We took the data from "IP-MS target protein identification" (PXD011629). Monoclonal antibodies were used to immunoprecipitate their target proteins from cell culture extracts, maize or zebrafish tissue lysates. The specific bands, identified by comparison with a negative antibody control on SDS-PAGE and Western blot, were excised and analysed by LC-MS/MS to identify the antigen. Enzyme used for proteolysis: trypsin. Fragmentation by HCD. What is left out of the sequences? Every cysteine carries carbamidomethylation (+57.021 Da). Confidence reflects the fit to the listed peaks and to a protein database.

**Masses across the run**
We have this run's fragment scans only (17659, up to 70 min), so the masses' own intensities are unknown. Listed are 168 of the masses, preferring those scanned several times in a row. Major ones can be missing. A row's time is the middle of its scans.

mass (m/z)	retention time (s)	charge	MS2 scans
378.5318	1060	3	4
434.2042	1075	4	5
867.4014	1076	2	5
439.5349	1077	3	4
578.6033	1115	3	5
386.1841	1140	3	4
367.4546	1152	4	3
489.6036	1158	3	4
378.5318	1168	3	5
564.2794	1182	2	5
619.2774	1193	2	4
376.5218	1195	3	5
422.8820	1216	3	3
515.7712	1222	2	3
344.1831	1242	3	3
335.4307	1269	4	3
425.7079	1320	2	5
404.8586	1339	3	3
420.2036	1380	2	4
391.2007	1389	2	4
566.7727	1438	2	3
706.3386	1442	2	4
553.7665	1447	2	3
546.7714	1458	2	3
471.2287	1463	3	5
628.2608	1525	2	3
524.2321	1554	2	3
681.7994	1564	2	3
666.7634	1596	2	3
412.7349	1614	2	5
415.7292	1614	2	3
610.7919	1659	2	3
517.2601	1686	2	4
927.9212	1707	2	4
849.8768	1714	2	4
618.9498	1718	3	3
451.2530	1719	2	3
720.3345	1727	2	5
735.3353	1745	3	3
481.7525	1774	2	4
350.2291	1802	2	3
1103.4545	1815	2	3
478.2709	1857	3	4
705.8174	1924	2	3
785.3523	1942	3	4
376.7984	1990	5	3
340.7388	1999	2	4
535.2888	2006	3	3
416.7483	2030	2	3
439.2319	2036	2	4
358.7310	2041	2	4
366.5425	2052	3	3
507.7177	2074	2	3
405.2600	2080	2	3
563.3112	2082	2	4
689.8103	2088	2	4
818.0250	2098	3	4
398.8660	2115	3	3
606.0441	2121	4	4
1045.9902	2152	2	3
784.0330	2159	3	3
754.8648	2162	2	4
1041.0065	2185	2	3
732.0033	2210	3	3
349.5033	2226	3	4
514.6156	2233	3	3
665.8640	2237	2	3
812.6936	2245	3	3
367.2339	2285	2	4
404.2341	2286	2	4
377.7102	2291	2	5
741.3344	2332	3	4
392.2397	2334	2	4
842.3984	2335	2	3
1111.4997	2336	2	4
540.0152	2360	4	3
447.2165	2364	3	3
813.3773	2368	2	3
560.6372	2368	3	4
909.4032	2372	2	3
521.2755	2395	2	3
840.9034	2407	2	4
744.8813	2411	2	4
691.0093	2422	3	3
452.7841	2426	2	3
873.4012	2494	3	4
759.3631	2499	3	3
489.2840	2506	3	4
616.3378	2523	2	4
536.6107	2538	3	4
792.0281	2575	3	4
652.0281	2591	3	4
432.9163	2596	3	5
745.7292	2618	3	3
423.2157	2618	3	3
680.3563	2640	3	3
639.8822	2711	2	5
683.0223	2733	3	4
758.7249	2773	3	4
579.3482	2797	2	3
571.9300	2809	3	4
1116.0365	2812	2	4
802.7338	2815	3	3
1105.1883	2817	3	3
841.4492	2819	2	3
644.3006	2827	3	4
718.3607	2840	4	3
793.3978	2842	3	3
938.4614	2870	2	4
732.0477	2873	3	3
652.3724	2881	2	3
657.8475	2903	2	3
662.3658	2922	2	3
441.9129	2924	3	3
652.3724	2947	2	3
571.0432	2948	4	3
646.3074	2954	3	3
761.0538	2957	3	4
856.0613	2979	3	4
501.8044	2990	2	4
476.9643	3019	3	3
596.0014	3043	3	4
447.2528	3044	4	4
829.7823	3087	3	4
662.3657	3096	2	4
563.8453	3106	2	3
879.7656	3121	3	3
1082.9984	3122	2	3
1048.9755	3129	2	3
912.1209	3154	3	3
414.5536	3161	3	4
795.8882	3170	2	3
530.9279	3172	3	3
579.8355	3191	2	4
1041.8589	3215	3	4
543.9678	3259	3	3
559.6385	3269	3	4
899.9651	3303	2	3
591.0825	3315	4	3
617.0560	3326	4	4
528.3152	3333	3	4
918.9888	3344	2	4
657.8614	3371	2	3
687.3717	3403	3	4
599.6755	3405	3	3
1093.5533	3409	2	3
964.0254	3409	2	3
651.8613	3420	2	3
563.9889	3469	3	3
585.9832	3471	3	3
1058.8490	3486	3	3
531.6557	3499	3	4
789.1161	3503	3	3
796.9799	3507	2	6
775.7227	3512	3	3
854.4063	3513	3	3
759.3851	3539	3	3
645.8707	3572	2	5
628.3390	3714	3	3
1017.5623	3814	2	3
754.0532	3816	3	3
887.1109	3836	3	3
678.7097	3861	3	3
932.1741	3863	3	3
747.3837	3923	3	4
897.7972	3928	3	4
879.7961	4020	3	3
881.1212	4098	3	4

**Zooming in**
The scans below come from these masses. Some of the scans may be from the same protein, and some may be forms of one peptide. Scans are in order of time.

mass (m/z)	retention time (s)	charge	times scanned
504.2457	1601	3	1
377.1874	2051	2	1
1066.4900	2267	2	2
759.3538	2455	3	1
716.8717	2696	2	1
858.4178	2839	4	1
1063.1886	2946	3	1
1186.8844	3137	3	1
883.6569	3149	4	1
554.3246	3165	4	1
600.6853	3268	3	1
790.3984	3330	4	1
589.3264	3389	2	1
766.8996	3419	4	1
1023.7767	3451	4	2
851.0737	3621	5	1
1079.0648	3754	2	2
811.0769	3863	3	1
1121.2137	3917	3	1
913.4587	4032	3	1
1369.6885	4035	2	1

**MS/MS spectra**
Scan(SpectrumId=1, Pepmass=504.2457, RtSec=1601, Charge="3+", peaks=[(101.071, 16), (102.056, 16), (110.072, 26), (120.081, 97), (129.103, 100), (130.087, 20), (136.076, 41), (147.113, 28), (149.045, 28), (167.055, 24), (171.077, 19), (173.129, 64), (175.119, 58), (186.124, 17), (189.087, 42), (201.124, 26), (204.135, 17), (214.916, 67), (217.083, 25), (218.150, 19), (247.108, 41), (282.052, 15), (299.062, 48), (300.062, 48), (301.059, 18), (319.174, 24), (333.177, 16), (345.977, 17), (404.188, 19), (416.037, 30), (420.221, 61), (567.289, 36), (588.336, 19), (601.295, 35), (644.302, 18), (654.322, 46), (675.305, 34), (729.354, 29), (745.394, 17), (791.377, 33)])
Peaks accounted for: y1 +R (175.119); y3 +GS (319.174); y4 +T (420.221); y5 +F (567.289); y6 +S (654.322); b2 +SL (201.124); b5 +RED (601.295); b6 +Q (729.354); a2 (173.129); Q immonium (101.071); E immonium (102.056); F immonium (120.081)
Putative peptide: SLREDQQSFTGSR
Chance of being right: 0.99
Other candidates: none found
Protein: Linker for activation of T-cells family member 2 (LAT2, Q9GZY6, Homo sapiens)

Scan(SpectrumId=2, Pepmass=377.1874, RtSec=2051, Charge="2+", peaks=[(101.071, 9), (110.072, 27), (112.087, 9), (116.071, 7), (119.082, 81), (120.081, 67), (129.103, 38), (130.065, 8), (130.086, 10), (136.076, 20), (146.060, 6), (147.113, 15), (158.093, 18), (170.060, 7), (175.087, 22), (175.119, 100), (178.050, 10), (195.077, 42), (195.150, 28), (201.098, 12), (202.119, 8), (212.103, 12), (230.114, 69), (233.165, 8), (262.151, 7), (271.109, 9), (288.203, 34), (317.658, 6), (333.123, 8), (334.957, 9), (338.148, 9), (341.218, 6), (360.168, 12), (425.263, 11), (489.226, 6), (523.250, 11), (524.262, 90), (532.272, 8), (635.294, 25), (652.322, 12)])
Peaks accounted for: y1 +P (116.071); y3 +GG (230.114); y6 +VWH (652.322); b4 (524.262); y3-18 (212.103); H immonium (110.072)
Putative peptide: TVWHGGP
Chance of being right: 0.70
Other candidates: none found
Protein: Isoform 2 of Netrin-5 (NTN5, Q8WTR8-2, Homo sapiens), if the peptide is right

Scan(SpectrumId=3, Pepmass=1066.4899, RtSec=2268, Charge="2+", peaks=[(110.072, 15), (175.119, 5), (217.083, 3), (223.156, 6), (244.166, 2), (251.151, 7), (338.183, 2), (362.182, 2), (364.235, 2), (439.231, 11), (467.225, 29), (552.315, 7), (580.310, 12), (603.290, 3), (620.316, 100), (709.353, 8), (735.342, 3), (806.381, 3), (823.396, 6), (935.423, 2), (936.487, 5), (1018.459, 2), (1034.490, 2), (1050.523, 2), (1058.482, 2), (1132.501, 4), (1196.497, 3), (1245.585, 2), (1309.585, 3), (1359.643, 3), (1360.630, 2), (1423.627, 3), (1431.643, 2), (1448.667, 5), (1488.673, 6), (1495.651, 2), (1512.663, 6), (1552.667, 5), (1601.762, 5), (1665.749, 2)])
Peaks accounted for: y1 +R (175.119); y2 +Y (338.183); y5 +PGQ (620.316); y6 +D (735.342); y7 +A (806.381); y8 +E (935.423); y10 +NM[+15.9949] (1196.497); y11 +L (1309.585); y12 +N (1423.627); y13 +E (1552.667); y14 +I (1665.749); b2 +SE (217.083); b4 +LH (467.225); b5 +I (580.310); b6 +E (709.353); b7 +N (823.396); b8 +L (936.487); b9 +N (1050.523); b13 (1512.663); y5-17 (603.290); y9-64 (1018.459); y10-64 (1132.501); y11-64 (1245.585); y13-64 (1488.673); y14-64 (1601.762); b13-64 (1448.667); b13-17 (1495.651); a4 (439.231); a5 (552.315); parent-64(2+) (1034.490); int(LH-28) (223.156); int(LH) (251.151); int(LHI) (364.235); H immonium (110.072)
Putative peptide: SELHIENLNM[+15.9949]EADPGQYR
Chance of being right: 0.99
Other candidates: none found
Protein: Basigin (BSG, P35613, Homo sapiens)

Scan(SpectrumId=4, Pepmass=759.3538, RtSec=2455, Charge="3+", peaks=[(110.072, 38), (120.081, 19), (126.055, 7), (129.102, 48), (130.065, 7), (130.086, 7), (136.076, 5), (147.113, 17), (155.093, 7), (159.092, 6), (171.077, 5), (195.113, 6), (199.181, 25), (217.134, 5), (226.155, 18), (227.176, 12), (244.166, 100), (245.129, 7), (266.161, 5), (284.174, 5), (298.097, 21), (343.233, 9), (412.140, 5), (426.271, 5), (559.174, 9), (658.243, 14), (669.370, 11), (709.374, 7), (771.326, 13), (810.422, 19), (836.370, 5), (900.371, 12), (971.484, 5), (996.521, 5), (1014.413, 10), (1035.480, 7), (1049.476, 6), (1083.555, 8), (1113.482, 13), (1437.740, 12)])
Peaks accounted for: y1 +K (147.113); y2 +P (244.166); y3 +V (343.233); y8 (1035.480); b2 +HC (298.097); b3 +N (412.140); b4 +M[+15.9949] (559.174); b5 +V (658.243); b6 +L (771.326); b7 +E (900.371); b8 +N (1014.413); b9 +V (1113.482); y1-18 (129.102); y1-17 (130.086); y2-18 (226.155); y8-64 (971.484); b7-64 (836.370); H immonium (110.072); W immonium (159.092)
Putative peptide: HCNM[+15.9949]VLENVKEM[+15.9949]WTEVPK
Chance of being right: 0.99
Other candidates: none found
Protein: Small nuclear ribonucleoprotein Sm D2 (SNRPD2, P62316, Homo sapiens)

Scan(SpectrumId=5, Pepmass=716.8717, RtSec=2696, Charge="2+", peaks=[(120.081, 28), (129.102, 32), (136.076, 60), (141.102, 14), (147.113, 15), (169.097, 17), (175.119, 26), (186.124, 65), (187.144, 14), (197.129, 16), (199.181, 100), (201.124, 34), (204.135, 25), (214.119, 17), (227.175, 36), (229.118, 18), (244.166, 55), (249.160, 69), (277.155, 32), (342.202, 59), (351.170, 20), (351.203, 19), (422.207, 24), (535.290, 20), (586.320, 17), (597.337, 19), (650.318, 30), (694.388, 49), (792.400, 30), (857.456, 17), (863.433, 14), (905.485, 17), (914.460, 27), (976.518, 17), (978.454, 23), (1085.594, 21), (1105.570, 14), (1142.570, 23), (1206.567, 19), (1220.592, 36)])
Peaks accounted for: y1 +K (147.113); y2 +G (204.135); y3 +M[+15.9949] (351.170); y4 +A (422.207); y5 +L (535.290); y6 +D (650.318); y8 +NV (863.433); y9 +D (978.454); y11 +DI (1206.567); b2 +IL (227.175); b3 +D (342.202); y1-18 (129.102); y2-18 (186.124); y6-64 (586.320); y9-64 (914.460); y11-64 (1142.570); a2 (199.181)
Putative peptide: ILDIDNVDLAM[+15.9949]GK
Chance of being right: 0.99
Other candidates: none found
Protein: Mitochondrial import inner membrane translocase subunit TIM44 (TIMM44, O43615, Homo sapiens)

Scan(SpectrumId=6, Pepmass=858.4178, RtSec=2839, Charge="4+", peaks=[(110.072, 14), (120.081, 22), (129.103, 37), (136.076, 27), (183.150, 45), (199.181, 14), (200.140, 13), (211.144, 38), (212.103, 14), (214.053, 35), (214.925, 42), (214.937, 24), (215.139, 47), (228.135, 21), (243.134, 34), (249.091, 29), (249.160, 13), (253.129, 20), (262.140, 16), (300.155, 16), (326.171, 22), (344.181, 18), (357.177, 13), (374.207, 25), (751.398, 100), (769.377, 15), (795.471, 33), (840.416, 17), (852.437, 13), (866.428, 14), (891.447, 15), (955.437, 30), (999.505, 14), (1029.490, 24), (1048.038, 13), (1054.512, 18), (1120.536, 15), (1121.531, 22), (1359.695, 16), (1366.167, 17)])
Peaks accounted for: y2 +DK (262.140); y6 (751.398); y7 +D (866.428); y8 +Y (1029.490); y17(2+) (1048.038); b2 +LE (243.134); b3 +T (344.181); y1-18 (129.103); b3-18 (326.171); a2 (215.139); int(PLY) (374.207); Y immonium (136.076)
Putative peptide: LETM[+15.9949]PLYLEDDIRPDIKDDIYDPTYKDK
Chance of being right: 0.90
Other candidates: none found
Protein: Stearoyl-CoA desaturase (SCD, O00767, Homo sapiens)

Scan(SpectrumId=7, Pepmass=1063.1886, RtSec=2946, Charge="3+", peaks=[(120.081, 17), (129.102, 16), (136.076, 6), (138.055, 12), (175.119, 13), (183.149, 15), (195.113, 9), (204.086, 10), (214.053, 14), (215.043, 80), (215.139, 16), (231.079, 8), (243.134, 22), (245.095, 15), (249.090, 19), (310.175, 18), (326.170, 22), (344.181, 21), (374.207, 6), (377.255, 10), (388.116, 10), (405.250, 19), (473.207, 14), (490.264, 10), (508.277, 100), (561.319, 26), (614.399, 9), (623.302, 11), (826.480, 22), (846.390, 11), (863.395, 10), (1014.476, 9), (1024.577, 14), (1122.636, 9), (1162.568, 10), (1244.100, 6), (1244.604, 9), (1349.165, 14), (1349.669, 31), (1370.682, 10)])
Peaks accounted for: y2 +YK (310.175); y4 +PT (508.277); y5 +D (623.302); y8 +DIY (1014.476); y11 +IKD (1370.682); y19(2+) (1162.568); y20(2+) +Y (1244.100); y22(2+) +PL (1349.165); b2 +LE (243.134); b3 +T (344.181); y1-18 (129.102); y4-18 (490.264); b3-18 (326.170); b4-18 (473.207); a2 (215.139); int(TM[+15.9949]-18) (231.079); int(M[+15.9949]P) (245.095); int(TM[+15.9949]) (249.090); int(PLY) (374.207); Y immonium (136.076); y20(2+) 13C (1244.604); y22(2+) 13C (1349.669)
Putative peptide: LETM[+15.9949]PLYLEDDIRPDIKDDIYDPTYK
Chance of being right: 0.90
Other candidates: none found
Protein: Stearoyl-CoA desaturase (SCD, O00767, Homo sapiens)

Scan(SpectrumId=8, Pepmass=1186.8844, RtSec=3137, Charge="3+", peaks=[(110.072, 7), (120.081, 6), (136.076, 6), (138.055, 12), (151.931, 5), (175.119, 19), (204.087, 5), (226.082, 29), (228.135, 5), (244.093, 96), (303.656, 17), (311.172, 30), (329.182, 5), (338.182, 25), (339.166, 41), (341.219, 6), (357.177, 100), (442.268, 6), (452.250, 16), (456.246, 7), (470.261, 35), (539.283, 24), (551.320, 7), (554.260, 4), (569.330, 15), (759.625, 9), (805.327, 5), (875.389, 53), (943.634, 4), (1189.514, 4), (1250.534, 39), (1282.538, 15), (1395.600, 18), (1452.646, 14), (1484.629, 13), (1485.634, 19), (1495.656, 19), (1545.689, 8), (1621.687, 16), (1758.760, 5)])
Peaks accounted for: y1 +R (175.119); y2 +Y (338.182); y4 +SE (554.260); y7 +YSA (875.389); y10 +PYD (1250.534); y12 +SF (1484.629); y13 +H (1621.687); y14 +H (1758.760); y24(2+) (1395.600); y26(2+) +SL (1495.656); b2 +EN (244.093); b3 +I (357.177); b4 +L (470.261); b5 +V (569.330); b2-18 (226.082); b3-18 (339.166); b4-18 (452.250); b5-18 (551.320); a3 (329.182); a4 (442.268); int(NI) (228.135); int(NIL) (341.219); H immonium (110.072); F immonium (120.081); Y immonium (136.076); y12 13C (1485.634)
Putative peptide: ENILVSLGAVGEGFHNYHHSFPYDYSASEYR
Chance of being right: 0.90
Other candidates: none found
Protein: Stearoyl-CoA desaturase (SCD, O00767, Homo sapiens)

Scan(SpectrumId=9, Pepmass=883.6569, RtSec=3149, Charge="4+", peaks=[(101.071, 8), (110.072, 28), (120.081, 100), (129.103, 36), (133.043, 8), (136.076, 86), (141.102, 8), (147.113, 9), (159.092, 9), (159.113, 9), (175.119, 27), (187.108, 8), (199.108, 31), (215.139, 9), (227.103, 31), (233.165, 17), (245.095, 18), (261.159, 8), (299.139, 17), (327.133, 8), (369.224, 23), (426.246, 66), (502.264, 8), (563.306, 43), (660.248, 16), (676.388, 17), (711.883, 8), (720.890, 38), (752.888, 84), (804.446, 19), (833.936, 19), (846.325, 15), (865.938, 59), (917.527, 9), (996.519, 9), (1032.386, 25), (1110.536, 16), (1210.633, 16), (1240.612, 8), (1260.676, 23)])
Peaks accounted for: y1 +R (175.119); y3 +PP (369.224); y4 +G (426.246); y5 +H (563.306); y6 +L (676.388); y7 +Q (804.446); y8 +I (917.527); y12 (1260.676); y14(2+) +PM[+15.9949] (752.888); y14(3+) (502.264); y16(2+) +PE (865.938); b6 (660.248); b7 +W (846.325); b9 +GE (1032.386); y14-64(2+) (720.890); y16-64(2+) (833.936); a2 (187.108); int(PE-28) (199.108); int(PE) (227.103); int(FL-28) (233.165); int(PM[+15.9949]) (245.095); int(FL) (261.159); Q immonium (101.071); H immonium (110.072); F immonium (120.081); C(cam) immonium (133.043); Y immonium (136.076); W immonium (159.092)
Putative peptide: VDSDDQWGEYSCVFLPEPM[+15.9949]GTANIQLHGPPR
Chance of being right: 0.90
Other candidates: none found
Protein: Basigin (BSG, P35613, Homo sapiens)

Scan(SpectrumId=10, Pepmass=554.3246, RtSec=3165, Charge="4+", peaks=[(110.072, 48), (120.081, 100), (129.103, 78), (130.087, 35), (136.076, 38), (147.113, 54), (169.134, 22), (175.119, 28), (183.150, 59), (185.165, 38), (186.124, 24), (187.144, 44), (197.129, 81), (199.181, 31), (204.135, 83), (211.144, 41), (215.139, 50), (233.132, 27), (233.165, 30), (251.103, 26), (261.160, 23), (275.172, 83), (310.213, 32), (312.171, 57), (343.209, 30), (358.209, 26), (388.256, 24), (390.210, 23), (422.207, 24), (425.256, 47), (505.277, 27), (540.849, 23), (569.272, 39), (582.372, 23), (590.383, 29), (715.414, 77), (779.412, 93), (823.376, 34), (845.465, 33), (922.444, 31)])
Peaks accounted for: y1 +K (147.113); y2 +G (204.135); y3 +A (275.172); y4 +I (388.256); y10(2+) (540.849); y11(2+) +V (590.383); b7 (823.376); b8 +V (922.444); y1-18 (129.103); y1-17 (130.087); y2-18 (186.124); F immonium (120.081)
Putative peptide: M[+15.9949]FLRGDSVIVVLRNPLIAGK
Chance of being right: 0.90
Other candidates: none found
Protein: Small nuclear ribonucleoprotein Sm D2 (SNRPD2, P62316, Homo sapiens)

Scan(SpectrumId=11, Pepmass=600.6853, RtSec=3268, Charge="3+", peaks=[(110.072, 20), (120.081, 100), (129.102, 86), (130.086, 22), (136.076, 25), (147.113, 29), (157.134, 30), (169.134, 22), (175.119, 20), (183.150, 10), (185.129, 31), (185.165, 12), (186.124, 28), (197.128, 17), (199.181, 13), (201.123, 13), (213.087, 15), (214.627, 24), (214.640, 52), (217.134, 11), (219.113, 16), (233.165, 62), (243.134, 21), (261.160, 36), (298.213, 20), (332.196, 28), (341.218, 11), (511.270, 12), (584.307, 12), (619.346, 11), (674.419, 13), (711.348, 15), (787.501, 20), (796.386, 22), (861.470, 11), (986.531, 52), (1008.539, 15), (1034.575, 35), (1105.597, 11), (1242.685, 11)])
Peaks accounted for: y1 +K (147.113); y8 (986.531); y11 +AGK (1242.685); b2 +IF (261.160); b3 +A (332.196); y1-18 (129.102); y1-17 (130.086); a2 (233.165); int(ALL) (298.213); int(PVWQ) (511.270); F immonium (120.081)
Putative peptide: IFALLAGKPVWQLSEK
Chance of being right: 0.90
Other candidates: none found
Protein: Nuclear pore complex protein Nup98-Nup96 (NUP98, P52948, Homo sapiens)

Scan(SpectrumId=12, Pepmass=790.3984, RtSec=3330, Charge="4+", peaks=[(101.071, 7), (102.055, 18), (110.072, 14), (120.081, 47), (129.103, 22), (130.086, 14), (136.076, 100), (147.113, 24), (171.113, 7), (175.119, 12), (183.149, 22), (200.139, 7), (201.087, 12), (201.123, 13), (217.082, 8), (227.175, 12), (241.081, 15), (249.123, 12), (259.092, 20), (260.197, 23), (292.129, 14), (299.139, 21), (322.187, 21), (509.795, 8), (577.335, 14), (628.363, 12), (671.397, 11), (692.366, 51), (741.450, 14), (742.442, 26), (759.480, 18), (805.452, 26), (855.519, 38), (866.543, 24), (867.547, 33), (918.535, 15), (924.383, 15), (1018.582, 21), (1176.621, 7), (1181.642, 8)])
Peaks accounted for: y1 +K (147.113); y2 +L (260.197); y5 +M[+15.9949]AV (577.335); y6 +D (692.366); y7 +L (805.452); y8 +L (918.535); y10 +EE (1176.621); b3 +LAH (322.187); b6 +HLV (671.397); b7 +A (742.442); b8 +L (855.519); b9 +Y (1018.582); b9(2+) (509.795); b10 +Y (1181.642); y1-18 (129.103); y1-17 (130.086); y6-64 (628.363); y7-64 (741.450); int(VA) (171.113); int(AE) (201.087); int(SE) (217.082); int(LL) (227.175); int(EE-18) (241.081); int(EE) (259.092); int(YQ) (292.129); Q immonium (101.071); E immonium (102.055); H immonium (110.072); Y immonium (136.076)
Putative peptide: LAHHLVALYYQSEEQAEEELLDM[+15.9949]AVLK
Chance of being right: 0.99
Other candidates: none found
Protein: DNA replication licensing factor MCM4 (MCM4, P33991, Homo sapiens)

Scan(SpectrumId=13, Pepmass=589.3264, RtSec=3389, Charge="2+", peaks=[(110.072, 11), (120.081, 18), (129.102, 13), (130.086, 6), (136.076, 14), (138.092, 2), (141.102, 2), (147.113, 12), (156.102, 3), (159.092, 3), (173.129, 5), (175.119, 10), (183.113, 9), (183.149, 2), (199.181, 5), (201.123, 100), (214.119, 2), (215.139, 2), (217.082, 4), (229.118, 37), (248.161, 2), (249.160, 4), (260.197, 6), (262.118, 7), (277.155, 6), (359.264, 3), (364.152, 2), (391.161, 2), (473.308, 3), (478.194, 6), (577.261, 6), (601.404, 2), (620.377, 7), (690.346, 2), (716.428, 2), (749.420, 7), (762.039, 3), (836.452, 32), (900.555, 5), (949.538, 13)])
Peaks accounted for: y1 +K (147.113); y2 +L (260.197); y3 +V (359.264); y4 +N (473.308); y5 +F (620.377); y6 +E (749.420); y7 +S (836.452); y8 +L (949.538); b2 +DL (229.118); y1-18 (129.102); y1-17 (130.086); a2 (201.123); int(NV) (214.119); int(SE) (217.082); int(FN) (262.118); int(SEF) (364.152); int(EFN) (391.161); int(SEFN) (478.194); F immonium (120.081)
Putative peptide: DLLSEFNVLK
Chance of being right: 0.99
Other candidates: none found
Protein: Proto-oncogene tyrosine-protein kinase receptor Ret (RET, P07949, Homo sapiens)

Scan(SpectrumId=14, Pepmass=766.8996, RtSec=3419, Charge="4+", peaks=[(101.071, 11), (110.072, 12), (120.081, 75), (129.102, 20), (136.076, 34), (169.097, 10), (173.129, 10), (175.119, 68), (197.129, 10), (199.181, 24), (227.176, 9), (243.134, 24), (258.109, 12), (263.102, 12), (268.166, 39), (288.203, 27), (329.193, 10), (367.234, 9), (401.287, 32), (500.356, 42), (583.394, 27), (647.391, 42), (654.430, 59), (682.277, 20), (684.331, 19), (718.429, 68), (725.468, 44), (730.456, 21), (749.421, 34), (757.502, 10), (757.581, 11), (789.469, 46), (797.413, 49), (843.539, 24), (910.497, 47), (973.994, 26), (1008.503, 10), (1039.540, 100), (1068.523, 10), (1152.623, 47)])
Peaks accounted for: y1 +R (175.119); y2 +I (288.203); y3 +L (401.287); y4 +V (500.356); y5 +M[+15.9949] (647.391); y6 +A (718.429); y7 +A (789.469); b3 +ATR (329.193); b6 +PEE (684.331); b7 +L (797.413); b8 +L (910.497); b9 +E (1039.540); b10 +L (1152.623); b18(2+) (973.994); y5-64 (583.394); y6-64 (654.430); y7-64 (725.468); b19-18(2+) (1008.503); int(LL-28) (199.181); int(LL) (227.176); int(EL) (243.134); Q immonium (101.071); H immonium (110.072)
Putative peptide: ATRPEELLELLGGSHDLDSNQAAM[+15.9949]VLIR
Chance of being right: 0.99
Other candidates: none found
Protein: FAST kinase domain-containing protein 4 (TBRG4, Q969Z0, Homo sapiens)

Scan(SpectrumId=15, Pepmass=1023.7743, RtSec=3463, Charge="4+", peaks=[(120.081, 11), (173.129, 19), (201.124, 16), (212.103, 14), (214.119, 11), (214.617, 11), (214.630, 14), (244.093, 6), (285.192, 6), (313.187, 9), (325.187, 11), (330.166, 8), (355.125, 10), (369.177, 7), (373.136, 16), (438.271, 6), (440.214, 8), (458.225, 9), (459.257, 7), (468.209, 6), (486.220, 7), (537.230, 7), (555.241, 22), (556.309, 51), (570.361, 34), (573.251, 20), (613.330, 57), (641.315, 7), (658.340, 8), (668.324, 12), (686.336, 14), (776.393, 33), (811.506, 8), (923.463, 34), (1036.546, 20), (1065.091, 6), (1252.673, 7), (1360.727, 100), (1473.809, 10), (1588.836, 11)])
Peaks accounted for: no ion series assigned
Putative peptide: not identified

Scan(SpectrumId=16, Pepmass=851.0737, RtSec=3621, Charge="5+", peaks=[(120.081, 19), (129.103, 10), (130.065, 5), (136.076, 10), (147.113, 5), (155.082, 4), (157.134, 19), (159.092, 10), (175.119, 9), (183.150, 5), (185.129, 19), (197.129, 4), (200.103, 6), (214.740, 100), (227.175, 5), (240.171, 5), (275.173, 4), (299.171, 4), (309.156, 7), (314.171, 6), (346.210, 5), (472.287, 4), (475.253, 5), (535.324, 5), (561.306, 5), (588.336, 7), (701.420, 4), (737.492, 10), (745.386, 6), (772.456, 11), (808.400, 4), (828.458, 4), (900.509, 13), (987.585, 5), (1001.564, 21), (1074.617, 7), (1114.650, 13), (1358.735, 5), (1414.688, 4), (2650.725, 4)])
Peaks accounted for: y1 +K (147.113); y3 +GA (275.173); y4 +A (346.210); y5 +E (475.253); y6 +L (588.336); y7 +L (701.420); y8 +A (772.456); y9 +Q (900.509); y10 +T (1001.564); y11 +L (1114.650); b2 +LA (185.129); b3 +E (314.171); y1-18 (129.103); a2 (157.134); int(AGA) (200.103); int(PGPG) (309.156); int(PGPGIL) (535.324); Y immonium (136.076)
Putative peptide: LAETLAQIYLGKPSRPPHLLLECNPGPGILTQALLEAGAK isolated at M+1
Chance of being right: 0.80
Other candidates: LAETLAQIYLGKPSRPPHLLLECN[+0.9840]PGPGILTQALLEAGAK (0.05)
A deamidated peptide is hard to tell from a heavier isotope of the unmodified one.
Protein: Dimethyladenosine transferase 2, mitochondrial (TFB2M, Q9H5Q4, Homo sapiens)

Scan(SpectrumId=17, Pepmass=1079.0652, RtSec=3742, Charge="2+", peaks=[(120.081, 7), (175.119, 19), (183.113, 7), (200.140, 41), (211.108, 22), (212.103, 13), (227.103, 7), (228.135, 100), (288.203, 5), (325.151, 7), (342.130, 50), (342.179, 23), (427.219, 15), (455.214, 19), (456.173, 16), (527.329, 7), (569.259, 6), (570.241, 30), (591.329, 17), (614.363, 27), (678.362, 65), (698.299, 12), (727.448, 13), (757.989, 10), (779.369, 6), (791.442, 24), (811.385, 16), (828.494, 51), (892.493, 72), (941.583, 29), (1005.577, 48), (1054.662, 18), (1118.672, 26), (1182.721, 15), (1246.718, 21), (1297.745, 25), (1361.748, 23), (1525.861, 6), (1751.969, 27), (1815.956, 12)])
Peaks accounted for: y1 +R (175.119); y2 +I (288.203); y5 +GM[+15.9949]V (591.329); y6 +S (678.362); y7 +I (791.442); y8 +T (892.493); y9 +I (1005.577); y10 +L (1118.672); y11 +Q (1246.718); y12 +D (1361.748); y16 (1815.956); b2 +NL (228.135); b3 +N (342.179); y5-64 (527.329); y6-64 (614.363); y7-64 (727.448); y8-64 (828.494); y9-64 (941.583); y10-64 (1054.662); y11-64 (1182.721); y12-64 (1297.745); y14-64 (1525.861); b2-17 (211.108); b3-17 (325.151); a2 (200.140); int(NP) (212.103); int(PE) (227.103); int(PED) (342.130); int(PEDI) (455.214); int(NPED) (456.173); int(PEDID) (570.241); int(PEDIDQ) (698.299)
Putative peptide: NLNPEDIDQLITISGM[+15.9949]VIR
Chance of being right: 0.99
Other candidates: none found
Protein: DNA replication licensing factor MCM4 (MCM4, P33991, Homo sapiens)

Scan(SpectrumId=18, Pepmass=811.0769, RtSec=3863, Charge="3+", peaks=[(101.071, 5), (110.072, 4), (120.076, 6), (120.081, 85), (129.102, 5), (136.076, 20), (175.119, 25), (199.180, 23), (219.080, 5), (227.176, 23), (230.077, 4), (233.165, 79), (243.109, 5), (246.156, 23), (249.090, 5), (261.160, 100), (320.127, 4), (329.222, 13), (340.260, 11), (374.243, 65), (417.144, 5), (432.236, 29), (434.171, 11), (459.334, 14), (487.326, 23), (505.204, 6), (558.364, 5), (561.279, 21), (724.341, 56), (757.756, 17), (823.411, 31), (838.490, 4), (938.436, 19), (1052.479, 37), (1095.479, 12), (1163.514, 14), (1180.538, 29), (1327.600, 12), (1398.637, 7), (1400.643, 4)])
Peaks accounted for: y1 +R (175.119); y2 +A (246.156); y3 +W (432.236); y4 +E (561.279); y5 +Y (724.341); y6 +V (823.411); y7 +D (938.436); y8 +N (1052.479); y9 +Q (1180.538); y10 +F (1327.600); y11 +A (1398.637); b2 +LF (261.160); b3 +L (374.243); b4 +I (487.326); y9-17 (1163.514); a2 (233.165); a4 (459.334); int(LI-28) (199.180); int(M[+15.9949]A) (219.080); int(LI) (227.176); int(ND) (230.077); int(QN) (243.109); int(TM[+15.9949]) (249.090); int(TM[+15.9949]A) (320.127); int(LII) (340.260); int(ANTM[+15.9949]) (434.171); int(FQND) (505.204); Q immonium (101.071); F immonium (120.081); Y immonium (136.076)
Putative peptide: LFLIIANTM[+15.9949]AFQNDVYEWAR
Chance of being right: 0.99
Other candidates: none found
Protein: Stearoyl-CoA desaturase (SCD, O00767, Homo sapiens)

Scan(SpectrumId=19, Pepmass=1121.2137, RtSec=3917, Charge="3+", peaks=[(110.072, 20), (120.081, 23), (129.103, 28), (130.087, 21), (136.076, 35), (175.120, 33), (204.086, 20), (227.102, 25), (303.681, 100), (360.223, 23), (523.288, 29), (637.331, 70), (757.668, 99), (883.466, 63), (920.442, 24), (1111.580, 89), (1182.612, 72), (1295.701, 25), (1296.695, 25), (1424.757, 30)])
Peaks accounted for: y3 +NVK (360.223); y4 +Y (523.288); y5 +N (637.331); y7 +FV (883.466); y9 +DL (1111.580); y10 +A (1182.612); y11 +L (1295.701); y12 +E (1424.757); b8 (920.442); y1-18 (129.103); y1-17 (130.087); F immonium (120.081); Y immonium (136.076); y11 13C (1296.695)
Putative peptide: KSEM[+15.9949]ESVLAQLDNYGQQELADLFVNYNVK
Chance of being right: 0.90
Other candidates: none found
Protein: Glycine--tRNA ligase (GARS1, P41250, Homo sapiens)

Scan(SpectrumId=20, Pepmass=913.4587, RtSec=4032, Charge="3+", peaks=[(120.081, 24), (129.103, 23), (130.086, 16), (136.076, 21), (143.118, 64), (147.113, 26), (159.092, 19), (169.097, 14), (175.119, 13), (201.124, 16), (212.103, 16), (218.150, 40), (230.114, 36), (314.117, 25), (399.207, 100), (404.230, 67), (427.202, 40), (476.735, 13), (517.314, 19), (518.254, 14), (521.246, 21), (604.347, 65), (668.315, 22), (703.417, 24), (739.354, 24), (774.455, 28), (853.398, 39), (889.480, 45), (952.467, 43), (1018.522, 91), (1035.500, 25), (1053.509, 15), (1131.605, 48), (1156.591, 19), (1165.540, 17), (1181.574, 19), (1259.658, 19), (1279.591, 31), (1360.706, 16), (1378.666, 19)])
Peaks accounted for: y1 +R (175.119); y3 +QT (404.230); y4 +I (517.314); y6 +EK (774.455); y7 +D (889.480); y8 +E (1018.522); y9 +L (1131.605); y11 +SC (1378.666); b12 (1360.706); F immonium (120.081)
Putative peptide: VFTPEEAVNFILSCLEDEKIQTR
Chance of being right: 0.90
Other candidates: none found
Protein: Integrin-linked kinase-associated serine/threonine phosphatase 2C (ILKAP, Q9H0C8, Homo sapiens)

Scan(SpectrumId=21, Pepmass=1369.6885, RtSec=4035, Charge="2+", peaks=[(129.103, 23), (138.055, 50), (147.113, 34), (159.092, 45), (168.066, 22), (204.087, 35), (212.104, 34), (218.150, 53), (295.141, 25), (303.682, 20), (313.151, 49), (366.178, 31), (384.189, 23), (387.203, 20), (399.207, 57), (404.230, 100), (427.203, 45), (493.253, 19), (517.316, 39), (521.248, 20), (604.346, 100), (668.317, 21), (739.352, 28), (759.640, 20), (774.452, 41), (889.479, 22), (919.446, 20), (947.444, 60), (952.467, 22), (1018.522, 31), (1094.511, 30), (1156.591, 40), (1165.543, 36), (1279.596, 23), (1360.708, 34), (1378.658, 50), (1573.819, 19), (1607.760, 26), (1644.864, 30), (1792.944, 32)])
The same neutral mass as scan 20, in a different charge state and at about the same time. The peaks in common include that scan's b12, y3, y4, y6, y7, y8 and y11.
Peaks accounted for: y3 +QTR (404.230); y4 +I (517.316); y6 +EK (774.452); y7 +D (889.479); y8 +E (1018.522); y11 +SCL (1378.658); b12 (1360.708); b14 +SC (1607.760); y3-17 (387.203)
Putative peptide: VFTPEEAVNFILSCLEDEKIQTR
Chance of being right: 0.90
Other candidates: none found
Protein: Integrin-linked kinase-associated serine/threonine phosphatase 2C (ILKAP, Q9H0C8, Homo sapiens)

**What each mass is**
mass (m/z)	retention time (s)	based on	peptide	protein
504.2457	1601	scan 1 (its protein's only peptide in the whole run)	SLREDQQSFTGSR	LAT2 (rests on one peptide)
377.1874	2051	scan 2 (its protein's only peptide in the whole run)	TVWHGGP (uncertain)	NTN5, if the peptide is right (rests on one peptide)
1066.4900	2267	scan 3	SELHIENLNM[+15.9949]EADPGQYR	BSG
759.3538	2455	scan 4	HCNM[+15.9949]VLENVKEM[+15.9949]WTEVPK	SNRPD2
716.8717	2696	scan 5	ILDIDNVDLAM[+15.9949]GK	TIMM44
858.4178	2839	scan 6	LETM[+15.9949]PLYLEDDIRPDIKDDIYDPTYKDK	SCD
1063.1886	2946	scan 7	LETM[+15.9949]PLYLEDDIRPDIKDDIYDPTYK	SCD
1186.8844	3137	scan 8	ENILVSLGAVGEGFHNYHHSFPYDYSASEYR	SCD
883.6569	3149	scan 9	VDSDDQWGEYSCVFLPEPM[+15.9949]GTANIQLHGPPR	BSG
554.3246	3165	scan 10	M[+15.9949]FLRGDSVIVVLRNPLIAGK	SNRPD2
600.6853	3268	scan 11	IFALLAGKPVWQLSEK	NUP98
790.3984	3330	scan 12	LAHHLVALYYQSEEQAEEELLDM[+15.9949]AVLK	MCM4
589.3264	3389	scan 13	DLLSEFNVLK	RET
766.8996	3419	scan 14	ATRPEELLELLGGSHDLDSNQAAM[+15.9949]VLIR	TBRG4
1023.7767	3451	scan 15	not assigned	-
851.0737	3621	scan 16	LAETLAQIYLGKPSRPPHLLLECNPGPGILTQALLEAGAK isolated at M+1 (uncertain)	TFB2M
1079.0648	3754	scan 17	NLNPEDIDQLITISGM[+15.9949]VIR	MCM4
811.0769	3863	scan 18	LFLIIANTM[+15.9949]AFQNDVYEWAR	SCD
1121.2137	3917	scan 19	KSEM[+15.9949]ESVLAQLDNYGQQELADLFVNYNVK	GARS1
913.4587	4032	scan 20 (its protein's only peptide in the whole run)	VFTPEEAVNFILSCLEDEKIQTR	ILKAP (rests on one peptide)
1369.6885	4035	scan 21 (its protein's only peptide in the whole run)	VFTPEEAVNFILSCLEDEKIQTR	ILKAP (rests on one peptide)

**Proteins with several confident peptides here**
- Scans 3 and 9: 2 peptides of Basigin (BSG, P35613, Homo sapiens). These scans cover residues 192-222 and 283-300 of its 385 residues.
- Scans 4 and 10: 2 peptides of Small nuclear ribonucleoprotein Sm D2 (SNRPD2, P62316, Homo sapiens). These scans cover residues 62-79 and 99-118 of its 118 residues.
- Scans 6, 7, 8 and 18: 4 peptides of Stearoyl-CoA desaturase (SCD, O00767, Homo sapiens). These scans cover residues 35-62, 136-155 and 284-314 of its 359 residues.
- Scans 12 and 17: 2 peptides of DNA replication licensing factor MCM4 (MCM4, P33991, Homo sapiens). These scans cover residues 273-291 and 662-688 of its 863 residues.